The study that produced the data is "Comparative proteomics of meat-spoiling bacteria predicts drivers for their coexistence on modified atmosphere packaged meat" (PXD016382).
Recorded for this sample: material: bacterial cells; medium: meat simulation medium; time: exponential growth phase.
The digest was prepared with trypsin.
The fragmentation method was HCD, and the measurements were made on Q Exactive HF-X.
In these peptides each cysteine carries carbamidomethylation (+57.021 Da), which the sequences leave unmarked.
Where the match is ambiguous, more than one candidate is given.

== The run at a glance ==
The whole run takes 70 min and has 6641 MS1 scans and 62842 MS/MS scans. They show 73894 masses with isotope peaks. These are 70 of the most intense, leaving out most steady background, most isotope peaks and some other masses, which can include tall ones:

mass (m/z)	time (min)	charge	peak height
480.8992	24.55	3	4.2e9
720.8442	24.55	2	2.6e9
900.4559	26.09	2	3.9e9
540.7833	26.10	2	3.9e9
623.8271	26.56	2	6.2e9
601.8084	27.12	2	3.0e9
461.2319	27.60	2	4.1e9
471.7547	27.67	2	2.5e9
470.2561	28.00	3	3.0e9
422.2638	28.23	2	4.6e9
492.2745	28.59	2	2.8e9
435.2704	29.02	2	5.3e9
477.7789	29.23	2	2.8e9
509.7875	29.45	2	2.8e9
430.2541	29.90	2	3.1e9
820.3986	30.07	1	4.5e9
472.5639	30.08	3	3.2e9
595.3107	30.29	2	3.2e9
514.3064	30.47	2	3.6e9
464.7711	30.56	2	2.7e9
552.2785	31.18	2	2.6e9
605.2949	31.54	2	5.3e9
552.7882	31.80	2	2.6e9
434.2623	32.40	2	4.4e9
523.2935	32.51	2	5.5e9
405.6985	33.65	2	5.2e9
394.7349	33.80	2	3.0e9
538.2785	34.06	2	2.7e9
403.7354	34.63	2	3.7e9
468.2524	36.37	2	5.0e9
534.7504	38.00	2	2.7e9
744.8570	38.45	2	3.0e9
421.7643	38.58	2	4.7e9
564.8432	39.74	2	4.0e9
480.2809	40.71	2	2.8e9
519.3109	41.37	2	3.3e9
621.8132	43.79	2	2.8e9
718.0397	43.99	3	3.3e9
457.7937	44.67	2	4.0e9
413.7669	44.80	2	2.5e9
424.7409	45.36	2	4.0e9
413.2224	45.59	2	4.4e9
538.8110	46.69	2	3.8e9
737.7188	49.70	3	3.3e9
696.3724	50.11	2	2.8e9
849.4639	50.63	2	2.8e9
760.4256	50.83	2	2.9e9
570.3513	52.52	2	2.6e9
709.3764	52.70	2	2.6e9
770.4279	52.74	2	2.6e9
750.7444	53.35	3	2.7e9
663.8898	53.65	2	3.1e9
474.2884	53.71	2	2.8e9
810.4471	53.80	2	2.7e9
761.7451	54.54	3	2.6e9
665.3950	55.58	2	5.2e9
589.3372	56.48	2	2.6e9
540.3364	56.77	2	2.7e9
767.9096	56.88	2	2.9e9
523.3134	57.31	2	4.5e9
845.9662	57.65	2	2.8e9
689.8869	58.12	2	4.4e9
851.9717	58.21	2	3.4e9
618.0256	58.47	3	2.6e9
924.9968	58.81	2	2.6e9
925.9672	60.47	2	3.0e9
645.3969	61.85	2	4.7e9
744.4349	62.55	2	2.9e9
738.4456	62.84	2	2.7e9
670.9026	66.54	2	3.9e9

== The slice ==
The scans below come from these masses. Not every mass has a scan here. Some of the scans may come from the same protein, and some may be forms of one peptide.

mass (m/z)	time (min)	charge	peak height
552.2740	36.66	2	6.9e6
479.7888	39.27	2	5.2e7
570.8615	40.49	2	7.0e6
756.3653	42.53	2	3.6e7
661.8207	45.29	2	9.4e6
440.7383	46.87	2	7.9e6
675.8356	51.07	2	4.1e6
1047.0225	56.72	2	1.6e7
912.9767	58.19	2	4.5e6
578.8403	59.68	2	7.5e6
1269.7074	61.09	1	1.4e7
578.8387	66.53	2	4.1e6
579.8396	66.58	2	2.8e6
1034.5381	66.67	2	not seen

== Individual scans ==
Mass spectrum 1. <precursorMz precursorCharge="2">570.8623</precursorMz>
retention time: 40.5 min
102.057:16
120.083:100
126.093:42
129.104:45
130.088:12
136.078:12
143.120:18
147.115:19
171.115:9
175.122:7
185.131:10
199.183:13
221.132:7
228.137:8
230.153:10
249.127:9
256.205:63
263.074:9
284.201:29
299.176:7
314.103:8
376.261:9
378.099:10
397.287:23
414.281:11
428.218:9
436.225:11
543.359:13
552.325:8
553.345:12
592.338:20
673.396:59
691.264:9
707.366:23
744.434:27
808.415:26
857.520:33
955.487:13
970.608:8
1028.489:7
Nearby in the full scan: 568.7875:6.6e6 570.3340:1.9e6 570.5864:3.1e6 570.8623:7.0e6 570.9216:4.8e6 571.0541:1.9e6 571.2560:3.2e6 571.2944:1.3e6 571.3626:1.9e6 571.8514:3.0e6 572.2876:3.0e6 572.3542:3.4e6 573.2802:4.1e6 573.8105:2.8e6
Top candidate: GLLLVIDELR
Confidence: very low
Other possibilities: GLLLVLDELR (very low)
Source protein: ATP/GTP-binding protein (CKN69_06670, A0A7Z8CZ58), if the peptide is right
Peak assignments, taking the likeliest candidate: 175.122 y1+; 744.434 y6+; 857.520 y7+; 970.608 y8+; 171.115 b2+; 284.201 b3+; 397.287 b4+; 143.120 a2+; 256.205 a3+; 102.057 imm E
Likely also present: M[Oxidation]DDFTEFTDSETKK, charge 3, m/z 570.59; its peaks: 147.115 y1+; 263.074 b2+; 376.261 y3+; 378.099 b3+; 592.338 y5+; 707.366 y6+; 808.415 y7+; 955.487 y8+

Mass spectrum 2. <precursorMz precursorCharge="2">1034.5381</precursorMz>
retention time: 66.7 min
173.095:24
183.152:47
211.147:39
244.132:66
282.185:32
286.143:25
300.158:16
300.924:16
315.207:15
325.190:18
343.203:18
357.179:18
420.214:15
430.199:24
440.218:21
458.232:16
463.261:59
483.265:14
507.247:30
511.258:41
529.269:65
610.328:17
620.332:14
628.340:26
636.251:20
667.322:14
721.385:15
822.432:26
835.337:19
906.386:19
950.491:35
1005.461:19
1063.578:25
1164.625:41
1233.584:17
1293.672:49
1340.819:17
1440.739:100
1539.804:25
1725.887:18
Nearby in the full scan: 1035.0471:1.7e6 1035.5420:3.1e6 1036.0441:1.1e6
Top candidate: TAAVDAVFETIQTTLSSGEK
Confidence: high
Source protein: DNA-binding protein HU (RAK27_17515, A0AAW9KA31)
Peak assignments: 420.214 y4+; 507.247 y5+; 620.332 y6+; 721.385 y7+; 822.432 y8+; 950.491 y9+; 1063.578 y10+; 1164.625 y11+; 1293.672 y12+; 1440.739 y13+; 1539.804 y14+; 1725.887 y16+; 173.095 b2+; 244.132 b3+; 343.203 b4+; 458.232 b5+; 529.269 b6+; 628.340 b7+; 325.190 b4-H2O+; 440.218 b5-H2O+; 511.258 b6-H2O+; 610.328 b7-H2O+; 315.207 a4+; 286.143 internal AVD; 357.179 internal AAVD

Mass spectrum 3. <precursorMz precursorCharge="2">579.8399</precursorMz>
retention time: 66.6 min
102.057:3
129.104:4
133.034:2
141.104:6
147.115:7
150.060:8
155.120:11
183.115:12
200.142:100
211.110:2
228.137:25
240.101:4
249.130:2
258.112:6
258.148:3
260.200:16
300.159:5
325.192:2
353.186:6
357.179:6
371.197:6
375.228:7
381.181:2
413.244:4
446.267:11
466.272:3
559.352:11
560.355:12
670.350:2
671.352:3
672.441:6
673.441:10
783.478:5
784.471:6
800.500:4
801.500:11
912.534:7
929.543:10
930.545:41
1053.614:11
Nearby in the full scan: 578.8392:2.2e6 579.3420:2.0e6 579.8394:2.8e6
Top candidate: IQDQIAELVK with an M+2 precursor
Confidence: medium
Source protein: Uncharacterized protein (C122C_0654, A0ABP2B4N6, Leuconostoc gasicomitatum), if the peptide is right
Peak assignments: 147.115 y1+; 559.352 y5+; 672.441 y6+; 800.500 y7+; 357.179 b3+; 129.104 y1-H2O+; 783.478 y7-NH3+; 102.057 imm E; 560.355 y5+ iso1; 673.441 y6+ iso1; 801.500 y7+ iso1

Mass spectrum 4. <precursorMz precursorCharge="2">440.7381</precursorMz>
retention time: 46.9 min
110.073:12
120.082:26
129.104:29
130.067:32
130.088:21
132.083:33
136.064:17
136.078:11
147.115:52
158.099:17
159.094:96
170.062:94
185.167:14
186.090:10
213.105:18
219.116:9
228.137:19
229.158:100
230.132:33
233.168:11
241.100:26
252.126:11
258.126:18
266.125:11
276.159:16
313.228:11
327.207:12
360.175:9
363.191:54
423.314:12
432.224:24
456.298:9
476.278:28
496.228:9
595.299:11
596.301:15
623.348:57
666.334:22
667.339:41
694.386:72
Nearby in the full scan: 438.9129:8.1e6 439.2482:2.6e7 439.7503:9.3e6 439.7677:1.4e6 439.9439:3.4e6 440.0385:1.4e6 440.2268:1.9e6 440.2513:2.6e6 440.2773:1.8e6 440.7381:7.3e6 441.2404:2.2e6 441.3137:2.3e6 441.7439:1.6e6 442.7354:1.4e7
Top candidate: WAFISEK
Confidence: high
Source protein: PadR family transcriptional regulator (RAK27_07145, A0AAW9JPP5)
Peak assignments: 147.115 y1+; 276.159 y2+; 363.191 y3+; 476.278 y4+; 623.348 y5+; 694.386 y6+; 258.126 b2+; 129.104 y1-H2O+; 130.088 y1-NH3+; 230.132 a2+; 432.224 prec-NH3++; 219.116 internal AF; 120.082 imm F; 159.094 imm W

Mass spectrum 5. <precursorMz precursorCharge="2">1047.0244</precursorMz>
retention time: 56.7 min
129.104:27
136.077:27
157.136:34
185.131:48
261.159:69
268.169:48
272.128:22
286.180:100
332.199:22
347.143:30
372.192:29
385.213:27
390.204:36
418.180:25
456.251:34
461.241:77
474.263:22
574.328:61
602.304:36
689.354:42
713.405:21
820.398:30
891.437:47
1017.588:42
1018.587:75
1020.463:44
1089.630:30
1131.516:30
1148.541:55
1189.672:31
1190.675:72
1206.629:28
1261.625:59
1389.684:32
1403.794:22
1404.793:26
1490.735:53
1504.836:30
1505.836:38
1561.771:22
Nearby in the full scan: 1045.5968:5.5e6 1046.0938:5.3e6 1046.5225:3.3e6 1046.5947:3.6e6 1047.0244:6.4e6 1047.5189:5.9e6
Top candidate: AITMNATQLQEAMN[Deamidated]LAENK with an M+1 precursor
Confidence: fairly high
Source protein: Gfo/Idh/MocA family oxidoreductase (RAK27_00995, A0AAW9K4H3)
Peak assignments: 261.159 y2+; 390.204 y3+; 461.241 y4+; 574.328 y5+; 689.354 y6+; 820.398 y7+; 891.437 y8+; 1148.541 y10+; 1261.625 y11+; 1389.684 y12+; 1490.735 y13+; 1561.771 y14+; 185.131 b2+; 286.180 b3+; 602.304 b6+; 129.104 y1-H2O+; 372.192 y3-H2O+; 1131.516 y10-NH3+; 268.169 b3-H2O+; 157.136 a2+; 347.143 internal TMN; 418.180 internal TMNA

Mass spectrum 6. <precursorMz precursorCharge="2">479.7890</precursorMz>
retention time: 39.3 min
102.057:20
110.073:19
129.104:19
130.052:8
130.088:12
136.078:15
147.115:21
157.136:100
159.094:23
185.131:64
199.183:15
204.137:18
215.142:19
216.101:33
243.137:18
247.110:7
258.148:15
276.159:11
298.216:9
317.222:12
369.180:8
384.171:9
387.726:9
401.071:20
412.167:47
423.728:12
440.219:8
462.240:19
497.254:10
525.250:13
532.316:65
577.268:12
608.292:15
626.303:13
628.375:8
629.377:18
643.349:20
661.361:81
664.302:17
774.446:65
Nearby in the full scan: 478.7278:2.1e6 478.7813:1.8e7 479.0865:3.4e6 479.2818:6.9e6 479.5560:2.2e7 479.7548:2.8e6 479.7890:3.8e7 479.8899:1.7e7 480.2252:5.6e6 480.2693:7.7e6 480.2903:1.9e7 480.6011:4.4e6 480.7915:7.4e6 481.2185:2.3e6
Top candidate: ALIEGGTLGK
Confidence: high
Source protein: Gfo/Idh/MocA family oxidoreductase (RAK27_00995, A0AAW9K4H3)
Peak assignments: 147.115 y1+; 204.137 y2+; 317.222 y3+; 532.316 y6+; 661.361 y7+; 774.446 y8+; 387.726 y8++; 185.131 b2+; 298.216 b3+; 129.104 y1-H2O+; 130.088 y1-NH3+; 258.148 y6-NH3++; 643.349 y7-H2O+; 157.136 a2+; 215.142 internal TL; 216.101 internal GGT; 243.137 internal IE; 102.057 imm E

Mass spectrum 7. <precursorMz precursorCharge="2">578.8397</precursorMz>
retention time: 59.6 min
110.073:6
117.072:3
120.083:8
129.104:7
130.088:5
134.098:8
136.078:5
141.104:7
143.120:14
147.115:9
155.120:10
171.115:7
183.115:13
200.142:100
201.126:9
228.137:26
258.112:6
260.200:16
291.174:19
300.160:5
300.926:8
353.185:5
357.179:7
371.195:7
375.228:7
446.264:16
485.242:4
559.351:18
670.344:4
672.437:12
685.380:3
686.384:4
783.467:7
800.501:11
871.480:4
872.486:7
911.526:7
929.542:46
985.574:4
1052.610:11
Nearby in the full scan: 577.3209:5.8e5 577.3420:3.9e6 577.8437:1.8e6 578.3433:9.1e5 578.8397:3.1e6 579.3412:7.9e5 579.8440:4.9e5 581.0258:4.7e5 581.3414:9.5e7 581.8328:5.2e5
Top candidate: IQDQIAELVK
Confidence: medium
Source protein: Uncharacterized protein (C122C_0654, A0ABP2B4N6, Leuconostoc gasicomitatum), if the peptide is right
Peak assignments: 147.115 y1+; 559.351 y5+; 672.437 y6+; 800.501 y7+; 357.179 b3+; 485.242 b4+; 129.104 y1-H2O+; 130.088 y1-NH3+; 783.467 y7-NH3+

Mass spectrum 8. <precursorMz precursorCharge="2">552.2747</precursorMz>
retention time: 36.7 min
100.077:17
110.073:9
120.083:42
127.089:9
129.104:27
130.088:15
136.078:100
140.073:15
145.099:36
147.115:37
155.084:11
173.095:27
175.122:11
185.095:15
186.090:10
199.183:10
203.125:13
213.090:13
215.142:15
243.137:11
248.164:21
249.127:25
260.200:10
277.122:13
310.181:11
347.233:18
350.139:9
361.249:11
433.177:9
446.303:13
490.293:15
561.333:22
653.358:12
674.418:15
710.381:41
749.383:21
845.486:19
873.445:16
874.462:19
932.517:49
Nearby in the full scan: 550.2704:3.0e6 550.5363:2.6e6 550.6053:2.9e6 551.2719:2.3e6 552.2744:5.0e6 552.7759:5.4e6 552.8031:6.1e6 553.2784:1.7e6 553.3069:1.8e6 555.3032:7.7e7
Top candidate: ETYGYEITK
Confidence: high
Source protein: PadR family transcriptional regulator (RAK27_07145, A0AAW9JPP5)
Peak assignments: 147.115 y1+; 248.164 y2+; 361.249 y3+; 490.293 y4+; 653.358 y5+; 710.381 y6+; 873.445 y7+; 129.104 y1-H2O+; 130.088 y1-NH3+; 213.090 b2-H2O+; 433.177 b4-H2O+; 350.139 internal GYE; 136.078 imm Y
Likely also present: ATSGNIDVTVK, charge 2, m/z 552.81; its peaks: 173.095 b2+; 347.233 y3+; 446.303 y4+; 561.333 y5+; 674.418 y6+; 845.486 y8+; 932.517 y9+

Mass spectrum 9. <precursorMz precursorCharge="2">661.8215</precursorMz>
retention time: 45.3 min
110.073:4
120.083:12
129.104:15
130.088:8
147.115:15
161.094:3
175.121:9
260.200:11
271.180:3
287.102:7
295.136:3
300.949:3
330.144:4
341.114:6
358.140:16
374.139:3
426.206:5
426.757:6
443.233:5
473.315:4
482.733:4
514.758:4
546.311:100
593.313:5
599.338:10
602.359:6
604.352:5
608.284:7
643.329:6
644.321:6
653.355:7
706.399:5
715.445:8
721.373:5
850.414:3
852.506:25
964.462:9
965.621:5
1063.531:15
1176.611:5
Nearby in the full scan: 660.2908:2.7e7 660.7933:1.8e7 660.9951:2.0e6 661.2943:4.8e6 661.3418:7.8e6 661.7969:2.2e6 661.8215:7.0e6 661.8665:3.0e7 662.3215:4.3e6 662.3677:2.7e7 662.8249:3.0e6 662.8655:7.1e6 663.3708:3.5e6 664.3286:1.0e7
Top candidate: no confident match

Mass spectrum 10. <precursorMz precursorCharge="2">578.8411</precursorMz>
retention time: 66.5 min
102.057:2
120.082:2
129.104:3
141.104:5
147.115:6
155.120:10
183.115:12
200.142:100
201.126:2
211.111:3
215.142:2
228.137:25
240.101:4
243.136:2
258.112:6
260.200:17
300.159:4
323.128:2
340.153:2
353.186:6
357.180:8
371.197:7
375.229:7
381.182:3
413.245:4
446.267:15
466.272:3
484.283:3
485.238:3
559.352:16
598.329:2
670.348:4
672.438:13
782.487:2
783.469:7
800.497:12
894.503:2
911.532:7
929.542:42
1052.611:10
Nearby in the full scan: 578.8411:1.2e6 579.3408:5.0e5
Top candidate: IQDQIAELVK
Confidence: low
Other possibilities: IDQQIAELVK (very low)
Source protein: Uncharacterized protein (C122C_0654, A0ABP2B4N6, Leuconostoc gasicomitatum), if the peptide is right
Peak assignments, taking the likeliest candidate: 147.115 y1+; 559.352 y5+; 672.438 y6+; 800.497 y7+; 357.180 b3+; 485.238 b4+; 598.329 b5+; 129.104 y1-H2O+; 782.487 y7-H2O+; 783.469 y7-NH3+; 340.153 b3-NH3+; 102.057 imm E

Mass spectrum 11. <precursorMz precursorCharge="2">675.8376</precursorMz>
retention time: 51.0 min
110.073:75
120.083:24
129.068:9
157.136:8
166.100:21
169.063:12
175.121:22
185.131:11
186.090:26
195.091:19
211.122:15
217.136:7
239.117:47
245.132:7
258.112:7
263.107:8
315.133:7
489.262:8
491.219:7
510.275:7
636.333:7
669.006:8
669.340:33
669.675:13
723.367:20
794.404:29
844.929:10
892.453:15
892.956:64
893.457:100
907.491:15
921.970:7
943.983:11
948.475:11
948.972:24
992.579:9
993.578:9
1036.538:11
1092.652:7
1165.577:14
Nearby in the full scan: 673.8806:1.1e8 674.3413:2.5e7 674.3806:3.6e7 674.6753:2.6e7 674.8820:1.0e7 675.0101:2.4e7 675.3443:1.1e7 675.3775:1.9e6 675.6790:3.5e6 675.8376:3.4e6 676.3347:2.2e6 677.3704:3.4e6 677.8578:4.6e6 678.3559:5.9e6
Top candidate: GQEELASFWQR
Confidence: high
Source protein: PadR family transcriptional regulator (RAK27_07145, A0AAW9JPP5)
Peak assignments: 175.121 y1+; 489.262 y3+; 636.333 y4+; 723.367 y5+; 794.404 y6+; 907.491 y7+; 1036.538 y8+; 1165.577 y9+; 186.090 b2+; 315.133 b3+; 169.063 b2-NH3+; 120.083 imm F

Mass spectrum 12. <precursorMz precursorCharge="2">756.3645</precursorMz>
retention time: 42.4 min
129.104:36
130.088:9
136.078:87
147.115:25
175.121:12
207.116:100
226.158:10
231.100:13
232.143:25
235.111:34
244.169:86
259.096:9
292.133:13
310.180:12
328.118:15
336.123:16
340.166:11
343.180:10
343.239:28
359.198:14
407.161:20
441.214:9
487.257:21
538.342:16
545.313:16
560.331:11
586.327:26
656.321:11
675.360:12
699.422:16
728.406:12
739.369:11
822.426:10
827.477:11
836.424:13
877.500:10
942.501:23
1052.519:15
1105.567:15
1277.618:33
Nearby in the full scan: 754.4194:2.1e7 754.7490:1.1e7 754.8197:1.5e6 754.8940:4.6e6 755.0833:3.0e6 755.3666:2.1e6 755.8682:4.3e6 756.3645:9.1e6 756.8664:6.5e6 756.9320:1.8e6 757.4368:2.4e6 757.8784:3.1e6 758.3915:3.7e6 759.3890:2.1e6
Top candidate: AYGDYDQLVQDPK
Confidence: high
Source protein: Gfo/Idh/MocA family oxidoreductase (RAK27_00995, A0AAW9K4H3)
Peak assignments: 147.115 y1+; 244.169 y2+; 359.198 y3+; 487.257 y4+; 586.327 y5+; 827.477 y7+; 942.501 y8+; 1105.567 y9+; 1277.618 y11+; 235.111 b2+; 292.133 b3+; 407.161 b4+; 129.104 y1-H2O+; 130.088 y1-NH3+; 226.158 y2-H2O+; 207.116 a2+; 336.123 internal YGD; 136.078 imm Y

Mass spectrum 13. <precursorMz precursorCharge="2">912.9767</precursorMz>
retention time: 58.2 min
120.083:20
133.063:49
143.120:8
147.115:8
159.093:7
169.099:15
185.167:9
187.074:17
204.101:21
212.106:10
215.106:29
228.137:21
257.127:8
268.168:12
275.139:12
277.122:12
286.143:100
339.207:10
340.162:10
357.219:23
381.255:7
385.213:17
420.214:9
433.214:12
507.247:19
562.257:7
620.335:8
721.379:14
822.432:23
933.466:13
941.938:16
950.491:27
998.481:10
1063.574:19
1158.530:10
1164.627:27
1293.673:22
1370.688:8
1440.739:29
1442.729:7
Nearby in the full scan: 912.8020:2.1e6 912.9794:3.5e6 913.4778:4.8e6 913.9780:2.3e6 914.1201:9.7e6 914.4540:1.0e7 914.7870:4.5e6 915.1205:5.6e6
Compared with scan 2, the neutral mass is about 243.12 Da lighter. Shared peaks include that scan's y6+, y7+, y8+, y9+, y10+, y11+, y12+ and y13+. Shifted by that mass: scan 2's b5+ to 215.106 (b2+ here), b6+ to 286.143 (b3+ here), b7+ to 385.213 (b4+ here).
Top candidate: VDAVFETIQTTLSSGEK
Confidence: high
Source protein: DNA-binding protein HU (RAK27_17515, A0AAW9KA31)
Peak assignments: 147.115 y1+; 420.214 y4+; 507.247 y5+; 620.335 y6+; 721.379 y7+; 822.432 y8+; 950.491 y9+; 1063.574 y10+; 1164.627 y11+; 1293.673 y12+; 1440.739 y13+; 215.106 b2+; 286.143 b3+; 385.213 b4+; 933.466 y9-NH3+; 357.219 a4+; 187.074 internal DA; 277.122 internal FE; 433.214 internal DAVF; 120.083 imm F

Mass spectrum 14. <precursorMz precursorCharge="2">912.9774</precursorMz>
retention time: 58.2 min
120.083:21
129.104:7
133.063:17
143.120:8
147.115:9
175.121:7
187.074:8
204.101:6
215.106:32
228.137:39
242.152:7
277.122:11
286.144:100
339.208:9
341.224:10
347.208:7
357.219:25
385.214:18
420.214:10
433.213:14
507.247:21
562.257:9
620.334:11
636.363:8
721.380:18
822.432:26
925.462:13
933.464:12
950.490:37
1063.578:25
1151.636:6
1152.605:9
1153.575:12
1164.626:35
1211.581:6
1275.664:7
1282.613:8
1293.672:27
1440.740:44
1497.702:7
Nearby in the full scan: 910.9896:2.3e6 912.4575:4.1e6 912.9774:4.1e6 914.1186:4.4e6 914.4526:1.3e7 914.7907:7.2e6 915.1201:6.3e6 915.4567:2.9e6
The same precursor as scan 13 and at about the same time. The peaks in common include that scan's y6+, y7+, y8+, y9+, y10+, y11+, y12+ and y13+.
Top candidate: VDAVFETIQTTLSSGEK
Confidence: high
Source protein: DNA-binding protein HU (RAK27_17515, A0AAW9KA31)
Peak assignments: 147.115 y1+; 420.214 y4+; 507.247 y5+; 620.334 y6+; 721.380 y7+; 822.432 y8+; 950.490 y9+; 1063.578 y10+; 1164.626 y11+; 1293.672 y12+; 1440.740 y13+; 215.106 b2+; 286.144 b3+; 385.214 b4+; 129.104 y1-H2O+; 933.464 y9-NH3+; 1275.664 y12-H2O+; 357.219 a4+; 187.074 internal DA; 242.152 internal IQ; 277.122 internal FE; 433.213 internal DAVF; 120.083 imm F

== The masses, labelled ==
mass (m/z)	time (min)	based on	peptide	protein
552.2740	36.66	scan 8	ETYGYEITK	PadR family transcriptional regulator (A0AAW9JPP5)
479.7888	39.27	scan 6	ALIEGGTLGK	Gfo/Idh/MocA family oxidoreductase (A0AAW9K4H3)
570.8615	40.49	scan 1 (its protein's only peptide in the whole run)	GLLLVIDELR (only a guess)	ATP/GTP-binding protein (A0A7Z8CZ58), if the peptide is right (rests on one peptide)
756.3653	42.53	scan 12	AYGDYDQLVQDPK	Gfo/Idh/MocA family oxidoreductase (A0AAW9K4H3)
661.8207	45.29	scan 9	unlabelled	-
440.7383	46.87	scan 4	WAFISEK	PadR family transcriptional regulator (A0AAW9JPP5)
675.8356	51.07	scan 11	GQEELASFWQR	PadR family transcriptional regulator (A0AAW9JPP5)
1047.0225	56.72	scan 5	AITMNATQLQEAMN[Deamidated]LAENK with an M+1 precursor	Gfo/Idh/MocA family oxidoreductase (A0AAW9K4H3)
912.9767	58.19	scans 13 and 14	VDAVFETIQTTLSSGEK	DNA-binding protein HU (A0AAW9KA31)
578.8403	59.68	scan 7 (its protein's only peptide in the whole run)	IQDQIAELVK (uncertain)	Uncharacterized protein (A0ABP2B4N6), if the peptide is right (rests on one peptide)
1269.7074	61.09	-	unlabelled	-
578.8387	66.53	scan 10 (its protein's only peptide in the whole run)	IQDQIAELVK (uncertain)	Uncharacterized protein (A0ABP2B4N6), if the peptide is right (rests on one peptide)
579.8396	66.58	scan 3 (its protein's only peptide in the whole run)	IQDQIAELVK with an M+2 precursor (uncertain)	Uncharacterized protein (A0ABP2B4N6), if the peptide is right (rests on one peptide)
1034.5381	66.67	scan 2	TAAVDAVFETIQTTLSSGEK	DNA-binding protein HU (A0AAW9KA31)

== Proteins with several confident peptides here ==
- Scans 2, 13 and 14: 2 peptides of DNA-binding protein HU (RAK27_17515, A0AAW9KA31). These scans cover residues 23-42 of its 91 residues.
- Scans 4, 8 and 11: 3 peptides of PadR family transcriptional regulator (RAK27_07145, A0AAW9JPP5). These scans cover residues 24-32 and 82-99 of its 110 residues.
- Scans 5, 6 and 12: 3 peptides of Gfo/Idh/MocA family oxidoreductase (RAK27_00995, A0AAW9K4H3). These scans cover residues 52-64, 96-114 and 135-144 of its 322 residues.